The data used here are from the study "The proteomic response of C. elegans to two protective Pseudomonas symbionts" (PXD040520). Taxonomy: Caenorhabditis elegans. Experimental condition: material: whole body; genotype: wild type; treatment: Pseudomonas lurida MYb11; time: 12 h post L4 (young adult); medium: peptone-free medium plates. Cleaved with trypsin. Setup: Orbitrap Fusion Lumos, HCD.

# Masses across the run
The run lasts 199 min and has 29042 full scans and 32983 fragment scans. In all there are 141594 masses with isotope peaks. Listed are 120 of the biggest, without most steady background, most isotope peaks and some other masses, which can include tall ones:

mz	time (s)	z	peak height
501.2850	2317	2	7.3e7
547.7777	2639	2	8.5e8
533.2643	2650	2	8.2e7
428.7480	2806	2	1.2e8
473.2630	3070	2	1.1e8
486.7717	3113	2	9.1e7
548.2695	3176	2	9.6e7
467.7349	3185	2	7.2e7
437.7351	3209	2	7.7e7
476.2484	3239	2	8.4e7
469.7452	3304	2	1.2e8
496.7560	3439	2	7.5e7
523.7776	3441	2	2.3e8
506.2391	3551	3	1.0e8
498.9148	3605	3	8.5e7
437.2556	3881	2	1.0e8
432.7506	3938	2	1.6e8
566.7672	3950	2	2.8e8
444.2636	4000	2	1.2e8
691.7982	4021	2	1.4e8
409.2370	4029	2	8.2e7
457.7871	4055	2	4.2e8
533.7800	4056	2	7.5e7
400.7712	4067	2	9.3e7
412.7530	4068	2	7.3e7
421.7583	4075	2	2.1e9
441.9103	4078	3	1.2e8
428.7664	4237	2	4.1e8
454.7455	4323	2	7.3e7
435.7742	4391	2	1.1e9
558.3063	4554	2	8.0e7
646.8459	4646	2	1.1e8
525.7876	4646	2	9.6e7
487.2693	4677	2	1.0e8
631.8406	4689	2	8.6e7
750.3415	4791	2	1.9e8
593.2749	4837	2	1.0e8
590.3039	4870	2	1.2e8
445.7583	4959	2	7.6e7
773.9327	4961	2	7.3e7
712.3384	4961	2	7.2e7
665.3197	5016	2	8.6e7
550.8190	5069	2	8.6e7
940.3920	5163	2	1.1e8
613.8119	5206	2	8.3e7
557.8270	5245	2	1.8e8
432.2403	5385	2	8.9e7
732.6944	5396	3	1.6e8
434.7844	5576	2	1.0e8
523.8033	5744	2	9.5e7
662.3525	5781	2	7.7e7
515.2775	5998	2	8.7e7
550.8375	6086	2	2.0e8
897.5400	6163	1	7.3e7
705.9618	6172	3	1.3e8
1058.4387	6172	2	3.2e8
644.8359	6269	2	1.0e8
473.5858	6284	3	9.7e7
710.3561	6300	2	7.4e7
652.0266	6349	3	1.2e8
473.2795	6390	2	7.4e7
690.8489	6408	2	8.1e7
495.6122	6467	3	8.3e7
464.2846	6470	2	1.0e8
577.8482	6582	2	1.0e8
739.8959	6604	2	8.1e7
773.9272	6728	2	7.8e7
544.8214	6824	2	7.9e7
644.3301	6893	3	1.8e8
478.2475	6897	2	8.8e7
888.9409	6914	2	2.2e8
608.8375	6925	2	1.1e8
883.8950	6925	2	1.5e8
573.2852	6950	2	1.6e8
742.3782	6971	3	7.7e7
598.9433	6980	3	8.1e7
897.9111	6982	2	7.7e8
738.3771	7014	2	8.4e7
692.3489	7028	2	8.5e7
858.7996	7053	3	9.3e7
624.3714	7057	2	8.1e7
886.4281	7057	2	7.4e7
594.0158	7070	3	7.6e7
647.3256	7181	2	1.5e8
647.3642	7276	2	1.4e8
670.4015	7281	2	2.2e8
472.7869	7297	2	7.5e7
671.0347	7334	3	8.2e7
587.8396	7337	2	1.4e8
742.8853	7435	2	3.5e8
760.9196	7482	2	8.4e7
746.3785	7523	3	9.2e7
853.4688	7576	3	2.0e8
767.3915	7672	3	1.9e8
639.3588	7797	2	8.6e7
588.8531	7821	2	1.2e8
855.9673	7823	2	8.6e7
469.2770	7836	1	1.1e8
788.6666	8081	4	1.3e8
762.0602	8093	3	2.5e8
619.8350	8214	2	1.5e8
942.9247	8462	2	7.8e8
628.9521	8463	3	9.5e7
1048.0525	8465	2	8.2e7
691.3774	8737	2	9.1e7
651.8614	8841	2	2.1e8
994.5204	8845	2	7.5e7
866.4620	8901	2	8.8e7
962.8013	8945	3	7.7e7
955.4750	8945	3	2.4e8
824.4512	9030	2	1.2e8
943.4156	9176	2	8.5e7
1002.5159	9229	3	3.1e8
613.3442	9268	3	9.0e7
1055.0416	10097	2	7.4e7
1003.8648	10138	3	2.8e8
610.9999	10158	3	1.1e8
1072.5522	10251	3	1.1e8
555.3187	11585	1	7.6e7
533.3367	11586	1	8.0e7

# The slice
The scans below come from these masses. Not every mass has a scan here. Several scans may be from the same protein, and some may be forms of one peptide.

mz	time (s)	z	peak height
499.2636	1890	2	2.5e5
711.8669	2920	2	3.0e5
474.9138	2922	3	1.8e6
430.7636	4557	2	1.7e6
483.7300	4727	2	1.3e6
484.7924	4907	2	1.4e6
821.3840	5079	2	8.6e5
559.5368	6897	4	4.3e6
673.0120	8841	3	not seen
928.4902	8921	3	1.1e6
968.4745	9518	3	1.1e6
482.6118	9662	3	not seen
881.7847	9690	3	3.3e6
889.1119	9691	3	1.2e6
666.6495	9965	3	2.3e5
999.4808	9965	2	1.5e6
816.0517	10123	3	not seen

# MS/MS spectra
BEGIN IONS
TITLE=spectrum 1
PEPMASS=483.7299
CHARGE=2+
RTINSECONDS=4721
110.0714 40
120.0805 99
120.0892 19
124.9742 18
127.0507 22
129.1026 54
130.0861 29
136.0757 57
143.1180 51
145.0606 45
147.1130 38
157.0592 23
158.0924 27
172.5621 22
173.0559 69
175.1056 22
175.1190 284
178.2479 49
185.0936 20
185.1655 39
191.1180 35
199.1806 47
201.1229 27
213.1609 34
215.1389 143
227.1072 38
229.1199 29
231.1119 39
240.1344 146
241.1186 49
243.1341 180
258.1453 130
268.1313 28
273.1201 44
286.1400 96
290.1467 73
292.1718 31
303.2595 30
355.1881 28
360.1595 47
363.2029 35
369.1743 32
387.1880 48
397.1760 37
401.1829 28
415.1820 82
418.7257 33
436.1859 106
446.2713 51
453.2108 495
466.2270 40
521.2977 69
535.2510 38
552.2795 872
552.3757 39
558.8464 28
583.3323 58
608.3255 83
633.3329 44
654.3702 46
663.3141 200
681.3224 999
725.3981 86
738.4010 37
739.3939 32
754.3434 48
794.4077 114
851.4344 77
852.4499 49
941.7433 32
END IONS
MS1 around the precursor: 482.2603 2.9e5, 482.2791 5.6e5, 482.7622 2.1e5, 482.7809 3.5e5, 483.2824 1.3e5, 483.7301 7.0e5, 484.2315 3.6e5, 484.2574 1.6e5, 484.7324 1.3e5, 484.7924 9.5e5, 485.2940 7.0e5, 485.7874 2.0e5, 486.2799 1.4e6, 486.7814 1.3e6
Assigned peaks:
175.1190: y1 +R
290.1467: y2 +D
453.2108: y3 +Y
552.2795: y4 +V
681.3224: y5 +E
794.4077: y6 +L
851.4344: y7 +G
173.0559: b2 +N(deam)G
286.1400: b3 +L
415.1820: b4 +E
158.0924: y1-NH3
273.1201: y2-NH3
436.1859: y3-NH3
535.2510: y4-NH3
663.3141: y5-H2O
268.1313: b3-H2O
397.1760: b4-H2O
145.0606: a2
258.1453: a3
387.1880: a4
201.1229: internal EV-CO
215.1389: internal LE-CO
229.1199: internal EV
243.1341: internal LE
136.0757: imm Y
Rank 1: N(deam)GLEVYDR
Match confidence: firm
Other possibilities: none

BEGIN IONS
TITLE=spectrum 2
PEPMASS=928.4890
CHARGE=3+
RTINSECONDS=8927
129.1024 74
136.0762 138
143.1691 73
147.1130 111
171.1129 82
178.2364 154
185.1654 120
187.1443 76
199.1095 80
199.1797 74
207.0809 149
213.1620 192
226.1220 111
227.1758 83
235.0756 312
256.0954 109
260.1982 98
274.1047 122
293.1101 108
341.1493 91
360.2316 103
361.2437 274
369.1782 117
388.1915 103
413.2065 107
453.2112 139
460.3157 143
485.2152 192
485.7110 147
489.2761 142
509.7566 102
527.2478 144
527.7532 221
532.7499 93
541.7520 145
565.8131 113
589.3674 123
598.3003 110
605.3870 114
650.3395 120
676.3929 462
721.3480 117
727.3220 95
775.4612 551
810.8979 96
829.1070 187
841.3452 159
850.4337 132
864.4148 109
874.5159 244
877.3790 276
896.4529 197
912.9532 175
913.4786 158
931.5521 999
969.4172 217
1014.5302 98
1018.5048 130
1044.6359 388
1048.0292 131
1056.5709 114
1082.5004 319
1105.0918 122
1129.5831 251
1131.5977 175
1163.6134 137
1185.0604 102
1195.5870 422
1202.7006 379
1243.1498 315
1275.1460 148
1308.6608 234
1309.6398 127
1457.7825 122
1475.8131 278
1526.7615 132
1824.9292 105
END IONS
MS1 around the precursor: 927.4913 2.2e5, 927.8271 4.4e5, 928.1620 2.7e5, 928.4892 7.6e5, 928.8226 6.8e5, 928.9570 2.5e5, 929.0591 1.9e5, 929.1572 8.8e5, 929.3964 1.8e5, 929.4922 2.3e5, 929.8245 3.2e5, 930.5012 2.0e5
Assigned peaks:
147.1130: y1 +K
260.1982: y2 +I
361.2437: y3 +T
460.3157: y4 +V
589.3674: y5 +E
676.3929: y6 +S
775.4612: y7 +V
874.5159: y8 +V
931.5521: y9 +G
1044.6359: y10 +L
1202.7006: y12 +GT
1475.8131: y15 +GSE
235.0756: b2 +M(ox)S
841.3452: b8
969.4172: b9 +Q
485.2152: b9++
1082.5004: b10 +I
541.7520: b10++
1195.5870: b11 +I
598.3003: b11++
1308.6608: b12 +L
129.1024: y1-H2O
1457.7825: y15-H2O
1018.5048: b10-CH4SO
532.7499: b10-H2O++
810.8979: b16-H2O++
207.0809: a2
171.1129: internal LG
199.1797: internal II-CO
227.1758: internal II
256.0954: internal GSE-H2O
274.1047: internal GSE
Rank 1: M(ox)SSGPDIHQIILGSEGTLGVVSEVTIK
Match confidence: firm
Other possibilities: none

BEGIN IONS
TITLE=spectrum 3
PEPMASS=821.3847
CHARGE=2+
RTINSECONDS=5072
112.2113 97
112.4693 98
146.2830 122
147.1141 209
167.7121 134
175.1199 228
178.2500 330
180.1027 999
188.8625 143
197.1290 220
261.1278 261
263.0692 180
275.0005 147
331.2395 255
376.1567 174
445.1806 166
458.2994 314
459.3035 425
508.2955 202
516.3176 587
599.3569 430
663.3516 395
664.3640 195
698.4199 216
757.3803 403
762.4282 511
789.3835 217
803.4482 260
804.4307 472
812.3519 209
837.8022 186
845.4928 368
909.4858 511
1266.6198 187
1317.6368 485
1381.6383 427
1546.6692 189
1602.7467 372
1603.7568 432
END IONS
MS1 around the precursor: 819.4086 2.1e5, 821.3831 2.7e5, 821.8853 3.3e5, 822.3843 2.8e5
Assigned peaks:
147.1141: y1 +K
331.2395: y3 +AL
459.3035: y4 +Q
516.3176: y5 +G
663.3516: y6 +M(ox)
762.4282: y7 +V
909.4858: y8 +F
1266.6198: y11 +NDQ
1381.6383: y12 +D
261.1278: b2 +LM(ox)
376.1567: b3 +D
599.3569: y6-CH4SO
698.4199: y7-CH4SO
845.4928: y8-CH4SO
197.1290: b2-CH4SO
Rank 1: LM(ox)DNDQFVM(ox)GQALK
Match confidence: firm
Other possibilities: none

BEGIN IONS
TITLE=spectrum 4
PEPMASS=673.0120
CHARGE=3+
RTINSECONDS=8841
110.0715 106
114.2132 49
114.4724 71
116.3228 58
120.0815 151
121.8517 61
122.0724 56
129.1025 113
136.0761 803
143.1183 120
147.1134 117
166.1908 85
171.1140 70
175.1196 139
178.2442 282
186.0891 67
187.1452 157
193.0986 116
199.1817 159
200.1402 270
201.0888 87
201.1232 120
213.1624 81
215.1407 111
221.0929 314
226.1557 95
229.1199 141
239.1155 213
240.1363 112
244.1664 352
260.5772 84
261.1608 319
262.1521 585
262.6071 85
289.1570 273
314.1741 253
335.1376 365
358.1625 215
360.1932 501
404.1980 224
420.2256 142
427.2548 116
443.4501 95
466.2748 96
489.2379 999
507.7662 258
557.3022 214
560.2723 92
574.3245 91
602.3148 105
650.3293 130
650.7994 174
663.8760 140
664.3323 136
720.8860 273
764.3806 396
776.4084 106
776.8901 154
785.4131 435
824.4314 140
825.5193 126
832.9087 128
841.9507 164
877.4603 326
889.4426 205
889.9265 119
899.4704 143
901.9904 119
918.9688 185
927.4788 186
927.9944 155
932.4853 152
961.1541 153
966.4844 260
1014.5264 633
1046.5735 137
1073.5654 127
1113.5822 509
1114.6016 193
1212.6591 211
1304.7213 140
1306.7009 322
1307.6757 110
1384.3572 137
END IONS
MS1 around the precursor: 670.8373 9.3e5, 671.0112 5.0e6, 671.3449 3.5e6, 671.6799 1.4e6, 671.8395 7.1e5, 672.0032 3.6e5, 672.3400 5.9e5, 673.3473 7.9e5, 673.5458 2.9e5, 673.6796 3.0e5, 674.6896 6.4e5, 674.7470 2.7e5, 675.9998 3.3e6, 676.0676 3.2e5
Assigned peaks:
147.1134: y1 +K
244.1664: y2 +P
404.1980: y3 +C(cam)
650.3293: y5 +FV
764.3806: y6 +N
877.4603: y7 +L
1014.5264: y8 +H
507.7662: y8++
1113.5822: y9 +V
557.3022: y9++
1212.6591: y10 +V
720.8860: y12++ +DL
785.4131: y13++ +E
841.9507: y14++ +I
927.4788: y16++ +GN
221.0929: b2 +YG
335.1376: b3 +N
129.1025: y1-H2O
226.1557: y2-H2O
776.4084: y13-H2O++
776.8901: y13-NH3++
918.9688: y16-NH3++
193.0986: a2
201.1232: internal DL-CO
213.1624: internal LV
229.1199: internal DL
358.1625: internal IED
427.2548: internal DLVV
110.0715: imm H
120.0815: imm F
136.0761: imm Y
Rank 1: YGNIEDLVVHLNFVC(cam)PK
Match confidence: firm
Other possibilities: none

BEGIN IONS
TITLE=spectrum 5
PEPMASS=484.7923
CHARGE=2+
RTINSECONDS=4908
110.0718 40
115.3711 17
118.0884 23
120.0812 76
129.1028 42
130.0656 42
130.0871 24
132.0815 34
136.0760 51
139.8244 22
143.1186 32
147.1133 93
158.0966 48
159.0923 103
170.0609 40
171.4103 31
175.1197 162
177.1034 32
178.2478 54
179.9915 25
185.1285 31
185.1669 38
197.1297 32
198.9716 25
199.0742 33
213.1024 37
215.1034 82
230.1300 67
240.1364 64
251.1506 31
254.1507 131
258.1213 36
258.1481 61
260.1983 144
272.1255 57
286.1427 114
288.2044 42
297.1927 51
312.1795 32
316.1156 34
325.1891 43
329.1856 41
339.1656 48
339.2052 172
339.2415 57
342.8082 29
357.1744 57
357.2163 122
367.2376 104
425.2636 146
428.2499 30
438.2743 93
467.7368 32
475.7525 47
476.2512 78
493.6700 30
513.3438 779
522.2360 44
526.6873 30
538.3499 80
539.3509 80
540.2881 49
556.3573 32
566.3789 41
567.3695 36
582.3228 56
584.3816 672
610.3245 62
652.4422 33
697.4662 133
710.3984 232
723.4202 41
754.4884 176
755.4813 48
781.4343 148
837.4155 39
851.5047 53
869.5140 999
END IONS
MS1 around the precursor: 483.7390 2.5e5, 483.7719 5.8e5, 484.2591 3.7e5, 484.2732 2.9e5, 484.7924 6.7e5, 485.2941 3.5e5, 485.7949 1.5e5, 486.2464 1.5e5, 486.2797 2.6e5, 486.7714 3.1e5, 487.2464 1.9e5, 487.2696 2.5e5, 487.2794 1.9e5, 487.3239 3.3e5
Assigned peaks:
147.1133: y1 +K
260.1983: y2 +I
513.3438: y5 +PGV
584.3816: y6 +A
697.4662: y7 +I
754.4884: y8 +G
869.5140: y9 +N(deam)
215.1034: b2 +VN(deam)
272.1255: b3 +G
610.3245: b7
129.1028: y1-H2O
130.0871: y1-NH3
185.1285: internal IA
254.1507: internal PGV
286.1427: internal N(deam)GI
325.1891: internal APGV
339.2052: internal GIAP
367.2376: internal PGVI
Rank 1: VN(deam)GIAPGVIK
Match confidence: firm
Other possibilities: none

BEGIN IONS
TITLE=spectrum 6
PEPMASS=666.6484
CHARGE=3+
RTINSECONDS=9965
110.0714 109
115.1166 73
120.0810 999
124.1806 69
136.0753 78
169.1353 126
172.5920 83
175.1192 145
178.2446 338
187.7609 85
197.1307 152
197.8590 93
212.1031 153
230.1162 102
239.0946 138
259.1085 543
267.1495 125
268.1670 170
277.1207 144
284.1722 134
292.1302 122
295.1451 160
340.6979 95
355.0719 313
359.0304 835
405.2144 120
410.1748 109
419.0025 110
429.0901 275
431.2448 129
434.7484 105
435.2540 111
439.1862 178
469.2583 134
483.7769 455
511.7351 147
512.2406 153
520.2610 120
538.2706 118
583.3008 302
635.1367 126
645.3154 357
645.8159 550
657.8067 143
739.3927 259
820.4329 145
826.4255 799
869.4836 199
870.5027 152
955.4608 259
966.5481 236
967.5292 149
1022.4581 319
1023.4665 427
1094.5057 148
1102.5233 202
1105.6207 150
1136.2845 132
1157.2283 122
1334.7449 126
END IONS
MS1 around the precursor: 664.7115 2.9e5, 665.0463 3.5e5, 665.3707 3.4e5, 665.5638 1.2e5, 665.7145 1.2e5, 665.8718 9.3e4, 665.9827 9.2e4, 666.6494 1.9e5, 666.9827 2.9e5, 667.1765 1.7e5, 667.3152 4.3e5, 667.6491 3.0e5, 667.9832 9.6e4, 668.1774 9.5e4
Assigned peaks:
175.1192: y1 +R
469.2583: y3 +FF
583.3008: y4 +N
739.3927: y6 +GV
826.4255: y7 +S
955.4608: y8 +E
1102.5233: y9 +F
292.1302: b3 +FGS
538.2706: b5 +FV
520.2610: b5-H2O
120.0810: imm F
Rank 1: FGSFVFPNFESGVNFFR
Match confidence: good
Other possibilities: none

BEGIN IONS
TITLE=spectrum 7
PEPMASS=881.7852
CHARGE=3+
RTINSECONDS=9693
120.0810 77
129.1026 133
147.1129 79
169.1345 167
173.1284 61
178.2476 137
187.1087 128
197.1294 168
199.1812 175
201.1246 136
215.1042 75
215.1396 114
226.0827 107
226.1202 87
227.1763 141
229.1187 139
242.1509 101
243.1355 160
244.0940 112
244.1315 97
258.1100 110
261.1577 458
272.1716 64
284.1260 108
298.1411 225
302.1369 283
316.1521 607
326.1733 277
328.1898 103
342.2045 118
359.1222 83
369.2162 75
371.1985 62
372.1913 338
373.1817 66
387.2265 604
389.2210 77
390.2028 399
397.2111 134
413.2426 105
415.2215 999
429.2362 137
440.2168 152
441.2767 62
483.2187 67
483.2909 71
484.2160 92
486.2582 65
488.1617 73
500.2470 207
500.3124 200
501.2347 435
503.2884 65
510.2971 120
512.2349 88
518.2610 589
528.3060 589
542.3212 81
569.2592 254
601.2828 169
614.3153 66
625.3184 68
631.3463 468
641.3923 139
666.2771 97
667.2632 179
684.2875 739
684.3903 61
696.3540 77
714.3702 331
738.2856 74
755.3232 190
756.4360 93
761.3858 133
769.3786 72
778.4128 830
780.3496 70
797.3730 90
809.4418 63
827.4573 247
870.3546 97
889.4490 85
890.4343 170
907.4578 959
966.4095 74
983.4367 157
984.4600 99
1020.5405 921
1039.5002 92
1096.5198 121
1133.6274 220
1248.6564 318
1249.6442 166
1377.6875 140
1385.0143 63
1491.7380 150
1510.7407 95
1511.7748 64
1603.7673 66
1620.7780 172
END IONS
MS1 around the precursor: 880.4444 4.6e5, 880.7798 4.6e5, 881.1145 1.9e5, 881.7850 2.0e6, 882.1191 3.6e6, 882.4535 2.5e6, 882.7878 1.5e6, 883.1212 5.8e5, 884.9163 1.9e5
Assigned peaks:
147.1129: y1 +K
261.1577: y2 +N
390.2028: y3 +E
518.2610: y4 +Q
631.3463: y5 +L
778.4128: y6 +F
907.4578: y7 +E
1020.5405: y8 +I
1133.6274: y9 +I
1248.6564: y10 +D
1377.6875: y11 +E
1491.7380: y12 +N
1620.7780: y13 +E
201.1246: b2 +LS
316.1521: b3 +D
415.2215: b4 +V
528.3060: b5 +I
641.3923: b6 +I
827.4573: b8 +DA
1510.7407: b14
129.1026: y1-H2O
244.1315: y2-NH3
372.1913: y3-H2O
500.2470: y4-H2O
501.2347: y4-NH3
614.3153: y5-NH3
761.3858: y6-NH3
889.4490: y7-H2O
890.4343: y7-NH3
1603.7673: y13-NH3
298.1411: b3-H2O
397.2111: b4-H2O
510.2971: b5-H2O
809.4418: b8-H2O
1249.6442: b12-NH3
173.1284: a2
387.2265: a4
500.3124: a5
169.1345: internal PV-CO
187.1087: internal DV-CO
197.1294: internal PV
199.1812: internal II-CO
215.1042: internal DV
215.1396: internal IE-CO
226.0827: internal EN-H2O
227.1763: internal II
229.1187: internal ID
242.1509: internal LQ
243.1355: internal IE
244.0940: internal EN
258.1100: internal QE
284.1260: internal DAP
302.1369: internal SDV
326.1733: internal PVE
328.1898: internal DVI
342.2045: internal IID
359.1222: internal NED
389.2210: internal FLQ
413.2426: internal IIDA
440.2168: internal PVEN
441.2767: internal DVII
488.1617: internal ENED
503.2884: internal IIEF
569.2592: internal PVENE
684.2875: internal PVENED
120.0810: imm F
Rank 1: LSDVIIDAPVENEDIIEFLQENK
Match confidence: firm
Other possibilities: none

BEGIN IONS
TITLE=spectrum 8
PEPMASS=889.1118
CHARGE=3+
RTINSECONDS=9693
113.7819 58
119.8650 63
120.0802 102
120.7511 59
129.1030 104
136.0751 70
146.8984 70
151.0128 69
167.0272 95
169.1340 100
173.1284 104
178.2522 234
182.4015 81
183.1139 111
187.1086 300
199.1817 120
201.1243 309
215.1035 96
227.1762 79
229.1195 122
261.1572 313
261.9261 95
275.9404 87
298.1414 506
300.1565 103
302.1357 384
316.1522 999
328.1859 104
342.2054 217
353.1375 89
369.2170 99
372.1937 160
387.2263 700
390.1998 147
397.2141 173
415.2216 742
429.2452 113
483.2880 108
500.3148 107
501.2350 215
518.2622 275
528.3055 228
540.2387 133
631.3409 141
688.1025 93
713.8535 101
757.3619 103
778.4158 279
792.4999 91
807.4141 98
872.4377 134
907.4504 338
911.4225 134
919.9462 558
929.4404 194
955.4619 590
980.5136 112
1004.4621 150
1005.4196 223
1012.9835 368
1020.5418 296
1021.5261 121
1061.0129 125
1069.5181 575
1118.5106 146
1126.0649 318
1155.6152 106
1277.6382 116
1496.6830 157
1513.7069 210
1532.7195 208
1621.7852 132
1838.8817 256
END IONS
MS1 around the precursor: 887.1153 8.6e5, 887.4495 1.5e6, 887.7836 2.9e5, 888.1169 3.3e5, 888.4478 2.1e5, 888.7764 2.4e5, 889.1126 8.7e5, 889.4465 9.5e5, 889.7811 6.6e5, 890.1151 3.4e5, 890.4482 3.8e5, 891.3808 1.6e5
Relative to scan 7, this peptide measures about 21.98 Da heavier. Shared peaks include that scan's b5, y2, y3, y4, y5, y6, y7 and y8. Shifted by that mass: scan 7's b14 to 1532.7195, y12 to 1513.7069.
Assigned peaks:
261.1572: y2 +NK
390.1998: y3 +E
518.2622: y4 +Q
631.3409: y5 +L
778.4158: y6 +F
907.4504: y7 +E
1020.5418: y8 +I
1513.7069: y12
757.3619: y12++
1838.8817: y15 +PVE
919.9462: y15++
955.4619: y16++ +A
1012.9835: y17++ +D
1069.5181: y18++ +I
1126.0649: y19++ +I
201.1243: b2 +LS
316.1522: b3 +D
415.2216: b4 +V
528.3055: b5 +I
1532.7195: b14
129.1030: y1-H2O
372.1937: y3-H2O
501.2350: y4-NH3
1496.6830: y12-NH3
911.4225: y15-NH3++
1004.4621: y17-NH3++
1061.0129: y18-NH3++
183.1139: b2-H2O
298.1414: b3-H2O
397.2141: b4-H2O
173.1284: a2
387.2263: a4
187.1086: internal DV-CO
199.1817: internal II-CO
215.1035: internal DV
227.1762: internal II
229.1195: internal ID
300.1565: internal IDA
302.1357: internal SDV
328.1859: internal DVI
342.2054: internal IID
120.0802: imm F
Rank 1: LSDVIIDAPVENEDIIEFLQENK + a sodium ion in place of a proton (+21.982 Da) (site open)
Match confidence: good
Other possibilities: none

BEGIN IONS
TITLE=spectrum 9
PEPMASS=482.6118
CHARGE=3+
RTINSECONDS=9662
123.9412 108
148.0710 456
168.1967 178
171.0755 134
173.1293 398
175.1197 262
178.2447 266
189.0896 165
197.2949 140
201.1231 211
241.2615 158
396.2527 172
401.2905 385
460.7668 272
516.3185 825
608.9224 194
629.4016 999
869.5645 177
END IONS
Assigned peaks:
175.1197: y1 +R
401.2905: y3 +LL
516.3185: y4 +D
629.4016: y5 +L
201.1231: b2 +TV
173.1293: a2
171.0755: internal ST-H2O
189.0896: internal ST
Rank 1: TVSTVDTLLDLLR
Match confidence: good
Other possibilities: none

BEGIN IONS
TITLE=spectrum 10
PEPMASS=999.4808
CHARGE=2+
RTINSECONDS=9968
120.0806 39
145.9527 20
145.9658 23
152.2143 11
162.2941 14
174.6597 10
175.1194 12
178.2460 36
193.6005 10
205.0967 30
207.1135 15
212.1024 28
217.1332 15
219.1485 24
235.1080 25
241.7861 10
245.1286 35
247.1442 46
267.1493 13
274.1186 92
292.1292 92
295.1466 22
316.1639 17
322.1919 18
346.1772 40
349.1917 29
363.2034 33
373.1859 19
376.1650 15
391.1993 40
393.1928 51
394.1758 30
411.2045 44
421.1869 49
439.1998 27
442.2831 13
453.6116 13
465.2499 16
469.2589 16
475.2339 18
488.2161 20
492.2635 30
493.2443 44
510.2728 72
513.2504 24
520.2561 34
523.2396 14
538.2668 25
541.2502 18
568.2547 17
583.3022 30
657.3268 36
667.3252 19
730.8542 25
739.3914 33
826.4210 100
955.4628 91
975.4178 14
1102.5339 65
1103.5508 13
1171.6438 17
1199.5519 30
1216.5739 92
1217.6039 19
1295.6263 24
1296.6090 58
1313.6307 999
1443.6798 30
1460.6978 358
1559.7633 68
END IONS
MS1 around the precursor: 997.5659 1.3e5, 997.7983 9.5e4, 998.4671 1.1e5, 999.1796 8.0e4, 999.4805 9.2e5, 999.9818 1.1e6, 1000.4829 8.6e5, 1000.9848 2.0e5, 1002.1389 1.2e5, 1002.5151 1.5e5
Same neutral mass as scan 6, in a different charge state and at about the same time. Shared peaks include scan 6's b5, y1, y3, y4, y6, y7, y8 and y9.
Assigned peaks:
175.1194: y1 +R
322.1919: y2 +F
469.2589: y3 +F
583.3022: y4 +N
739.3914: y6 +GV
826.4210: y7 +S
955.4628: y8 +E
1102.5339: y9 +F
1216.5739: y10 +N
1313.6307: y11 +P
657.3268: y11++
1460.6978: y12 +F
730.8542: y12++
1559.7633: y13 +V
205.0967: b2 +FG
292.1292: b3 +S
439.1998: b4 +F
538.2668: b5 +V
1199.5519: y10-NH3
1295.6263: y11-H2O
1296.6090: y11-NH3
1443.6798: y12-NH3
274.1186: b3-H2O
421.1869: b4-H2O
520.2561: b5-H2O
667.3252: b6-H2O
411.2045: a4
510.2728: a5
207.1135: internal SF-CO
212.1024: internal PN
217.1332: internal FP-CO
219.1485: internal FV-CO
235.1080: internal SF
245.1286: internal FP
247.1442: internal FV
267.1493: internal FF-CO
295.1466: internal FF
391.1993: internal GSFV
488.2161: internal PNFE
120.0806: imm F
Rank 1: FGSFVFPNFESGVNFFR
Match confidence: firm
Other possibilities: none

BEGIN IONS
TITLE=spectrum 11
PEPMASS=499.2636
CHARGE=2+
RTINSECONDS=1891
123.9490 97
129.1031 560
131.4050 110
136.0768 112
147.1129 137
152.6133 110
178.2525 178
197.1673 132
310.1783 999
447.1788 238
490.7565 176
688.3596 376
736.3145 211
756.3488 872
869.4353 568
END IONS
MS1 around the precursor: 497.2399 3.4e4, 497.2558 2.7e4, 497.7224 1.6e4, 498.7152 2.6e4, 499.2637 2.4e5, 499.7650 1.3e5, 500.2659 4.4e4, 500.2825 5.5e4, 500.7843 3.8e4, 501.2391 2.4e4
Assigned peaks:
147.1129: y1 +K
310.1783: y2 +Y
756.3488: y6
869.4353: y7 +L
688.3596: b6
129.1031: y1-H2O
490.7565: parent-NH3++
447.1788: internal TETD
136.0768: imm Y
Rank 1: KLTETDYK
Match confidence: firm
Other possibilities: none

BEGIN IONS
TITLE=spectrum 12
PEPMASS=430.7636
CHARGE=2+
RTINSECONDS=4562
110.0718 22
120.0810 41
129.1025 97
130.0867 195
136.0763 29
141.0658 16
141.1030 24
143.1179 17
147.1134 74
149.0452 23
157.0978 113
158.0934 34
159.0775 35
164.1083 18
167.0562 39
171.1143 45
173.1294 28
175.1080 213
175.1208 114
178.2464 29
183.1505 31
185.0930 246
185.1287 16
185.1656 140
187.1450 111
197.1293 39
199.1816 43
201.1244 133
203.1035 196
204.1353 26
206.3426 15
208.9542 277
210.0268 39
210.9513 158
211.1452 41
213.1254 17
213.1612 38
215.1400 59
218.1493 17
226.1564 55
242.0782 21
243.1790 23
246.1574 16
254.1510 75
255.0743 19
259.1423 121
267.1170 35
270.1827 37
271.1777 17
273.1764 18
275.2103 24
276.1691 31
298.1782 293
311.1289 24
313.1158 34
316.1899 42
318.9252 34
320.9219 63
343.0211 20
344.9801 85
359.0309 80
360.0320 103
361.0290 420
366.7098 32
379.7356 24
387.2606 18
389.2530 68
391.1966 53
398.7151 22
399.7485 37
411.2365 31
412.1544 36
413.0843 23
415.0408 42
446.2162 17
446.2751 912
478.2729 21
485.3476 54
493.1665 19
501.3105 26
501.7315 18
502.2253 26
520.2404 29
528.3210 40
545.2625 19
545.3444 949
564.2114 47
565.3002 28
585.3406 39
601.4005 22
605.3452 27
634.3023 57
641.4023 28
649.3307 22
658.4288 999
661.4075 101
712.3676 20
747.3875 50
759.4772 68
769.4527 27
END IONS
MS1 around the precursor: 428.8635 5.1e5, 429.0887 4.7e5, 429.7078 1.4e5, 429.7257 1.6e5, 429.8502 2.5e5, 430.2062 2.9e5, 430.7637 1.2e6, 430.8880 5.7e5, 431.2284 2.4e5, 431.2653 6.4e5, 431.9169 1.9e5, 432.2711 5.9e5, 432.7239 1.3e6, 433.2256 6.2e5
Assigned peaks:
175.1208: y1 +R
276.1691: y2 +T
389.2530: y3 +L
446.2751: y4 +G
545.3444: y5 +V
273.1764: y5++
658.4288: y6 +L
759.4772: y7 +T
203.1035: b2 +TT
316.1899: b3 +L
158.0934: y1-NH3
259.1423: y2-NH3
528.3210: y5-NH3
641.4023: y6-NH3
185.0930: b2-H2O
298.1782: b3-H2O
175.1080: a2
129.1025: internal VG-CO
143.1179: internal GL-CO
157.0978: internal VG
171.1143: internal GL
185.1656: internal LV-CO
187.1450: internal TL-CO
197.1293: internal TL-H2O
213.1612: internal LV
215.1400: internal TL
270.1827: internal LVG
Rank 1: TTLVGLTR
Match confidence: firm
Other possibilities: none

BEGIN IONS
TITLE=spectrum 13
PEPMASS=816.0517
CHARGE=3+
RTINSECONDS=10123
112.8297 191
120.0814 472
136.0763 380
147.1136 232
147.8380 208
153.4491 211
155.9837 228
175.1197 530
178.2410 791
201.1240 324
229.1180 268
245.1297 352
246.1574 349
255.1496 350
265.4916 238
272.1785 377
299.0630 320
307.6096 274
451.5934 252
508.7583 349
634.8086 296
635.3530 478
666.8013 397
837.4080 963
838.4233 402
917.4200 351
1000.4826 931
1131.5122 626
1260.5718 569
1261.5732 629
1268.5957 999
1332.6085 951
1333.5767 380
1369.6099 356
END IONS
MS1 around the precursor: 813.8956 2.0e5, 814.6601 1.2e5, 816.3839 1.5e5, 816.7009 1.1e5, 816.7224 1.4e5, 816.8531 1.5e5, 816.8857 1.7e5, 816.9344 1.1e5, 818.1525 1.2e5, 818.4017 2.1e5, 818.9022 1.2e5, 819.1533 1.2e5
Assigned peaks:
175.1197: y1 +R
246.1574: y2 +A
635.3530: y5 +FLE
837.4080: y7 +SD
1000.4826: y8 +Y
1131.5122: y9 +M
1260.5718: y10 +E
917.4200: b9
120.0814: imm F
136.0763: imm Y
1261.5732: y10 isotope
Rank 1: SQSDLVASEVAVEMYSDFLEAR
Match confidence: good
Other possibilities: none

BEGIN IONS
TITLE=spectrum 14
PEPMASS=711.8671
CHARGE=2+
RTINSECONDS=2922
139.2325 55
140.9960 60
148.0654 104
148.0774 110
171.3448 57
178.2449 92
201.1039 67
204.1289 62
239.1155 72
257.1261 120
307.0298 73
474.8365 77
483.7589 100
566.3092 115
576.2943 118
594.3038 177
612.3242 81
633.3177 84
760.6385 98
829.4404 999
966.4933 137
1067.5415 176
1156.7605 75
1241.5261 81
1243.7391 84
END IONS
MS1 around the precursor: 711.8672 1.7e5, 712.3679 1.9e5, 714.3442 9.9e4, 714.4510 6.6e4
Assigned peaks:
633.3177: y5
829.4404: y7 +PV
966.4933: y8 +H
483.7589: y8++
1067.5415: y9 +T
612.3242: y11++ +GV
257.1261: b3 +AQG
594.3038: b6 +VTH
239.1155: b3-H2O
576.2943: b6-H2O
566.3092: a6
Rank 1: AQGVTHPVLANC(cam)R
Match confidence: firm
Other possibilities: none

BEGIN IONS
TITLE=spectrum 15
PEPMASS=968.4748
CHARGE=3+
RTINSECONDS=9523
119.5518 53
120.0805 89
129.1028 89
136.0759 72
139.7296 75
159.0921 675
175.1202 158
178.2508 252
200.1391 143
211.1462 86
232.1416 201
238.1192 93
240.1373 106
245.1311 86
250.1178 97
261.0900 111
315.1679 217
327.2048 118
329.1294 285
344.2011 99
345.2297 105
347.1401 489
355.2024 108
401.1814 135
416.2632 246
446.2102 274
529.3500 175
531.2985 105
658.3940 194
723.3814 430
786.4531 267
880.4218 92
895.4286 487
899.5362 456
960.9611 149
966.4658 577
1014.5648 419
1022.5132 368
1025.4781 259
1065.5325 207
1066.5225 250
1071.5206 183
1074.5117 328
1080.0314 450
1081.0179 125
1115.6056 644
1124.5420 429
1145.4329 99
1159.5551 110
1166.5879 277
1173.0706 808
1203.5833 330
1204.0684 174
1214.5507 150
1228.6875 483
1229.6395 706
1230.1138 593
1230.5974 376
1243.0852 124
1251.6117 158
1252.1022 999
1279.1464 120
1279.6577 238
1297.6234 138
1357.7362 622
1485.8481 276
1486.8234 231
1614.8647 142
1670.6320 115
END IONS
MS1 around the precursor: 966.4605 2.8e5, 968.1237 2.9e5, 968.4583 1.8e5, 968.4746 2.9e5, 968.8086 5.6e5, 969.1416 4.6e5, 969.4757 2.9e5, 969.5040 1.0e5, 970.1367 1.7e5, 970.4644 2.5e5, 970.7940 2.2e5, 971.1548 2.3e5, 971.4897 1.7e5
Assigned peaks:
175.1202: y1 +R
232.1416: y2 +G
345.2297: y3 +L
416.2632: y4 +A
529.3500: y5 +I
658.3940: y6 +E
786.4531: y7 +Q
899.5362: y8 +I
1014.5648: y9 +D
1115.6056: y10 +T
1228.6875: y11 +L
1357.7362: y12 +E
1485.8481: y13 +K
1614.8647: y14 +E
1022.5132: y19++
1080.0314: y20++ +D
1173.0706: y21++ +W
1279.1464: y23++ +VL
347.1401: b3 +MSQ
446.2102: b4 +V
1071.5206: y20-NH3++
329.1294: b3-H2O
315.1679: internal SQV
159.0921: imm W
1279.6577: y23++ isotope
Rank 1: MSQVLWDGGEDAEKELTDIQEIALGR
Match confidence: firm
Other possibilities: none

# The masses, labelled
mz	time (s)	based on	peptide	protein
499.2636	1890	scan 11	KLTETDYK	Transmembrane 9 superfamily member (U4PRX8)
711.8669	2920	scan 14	AQGVTHPVLANC(cam)R	ads-1
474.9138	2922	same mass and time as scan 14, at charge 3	AQGVTHPVLANC(cam)R	ads-1
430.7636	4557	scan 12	TTLVGLTR	dhrs-4
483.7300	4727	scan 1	N(deam)GLEVYDR	ads-1
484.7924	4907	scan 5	VN(deam)GIAPGVIK	dhrs-4
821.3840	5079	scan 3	LM(ox)DNDQFVM(ox)GQALK	ads-1
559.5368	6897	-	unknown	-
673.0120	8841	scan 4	YGNIEDLVVHLNFVC(cam)PK	ads-1
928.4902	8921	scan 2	M(ox)SSGPDIHQIILGSEGTLGVVSEVTIK	ads-1
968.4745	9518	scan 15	MSQVLWDGGEDAEKELTDIQEIALGR	dhrs-4
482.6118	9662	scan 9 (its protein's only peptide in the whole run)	TVSTVDTLLDLLR	glt-1 (rests on one peptide)
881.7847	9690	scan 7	LSDVIIDAPVENEDIIEFLQENK	ads-1
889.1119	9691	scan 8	LSDVIIDAPVENEDIIEFLQENK with a sodium ion in place of a proton (+21.982 Da) (unlocalised)	ads-1
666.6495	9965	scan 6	FGSFVFPNFESGVNFFR	ads-1
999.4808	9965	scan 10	FGSFVFPNFESGVNFFR	ads-1
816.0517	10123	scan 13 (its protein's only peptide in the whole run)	SQSDLVASEVAVEMYSDFLEAR	inx-8 (rests on one peptide)

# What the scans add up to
- Scans 1, 2, 3, 4, 6, 7, 8, 10 and 14: 7 peptides of Alkyldihydroxyacetonephosphate synthase (ads-1, O45218). These scans cover residues 79-101, 255-271, 283-309, 319-335, 349-362, 483-495 and 519-526 of its 597 residues.
- Scans 5, 12 and 15: 3 peptides of Dehydrogenase/reductase SDR family member 4 (dhrs-4, G5EGA6). These scans cover residues 166-173, 186-195 and 198-223 of its 260 residues.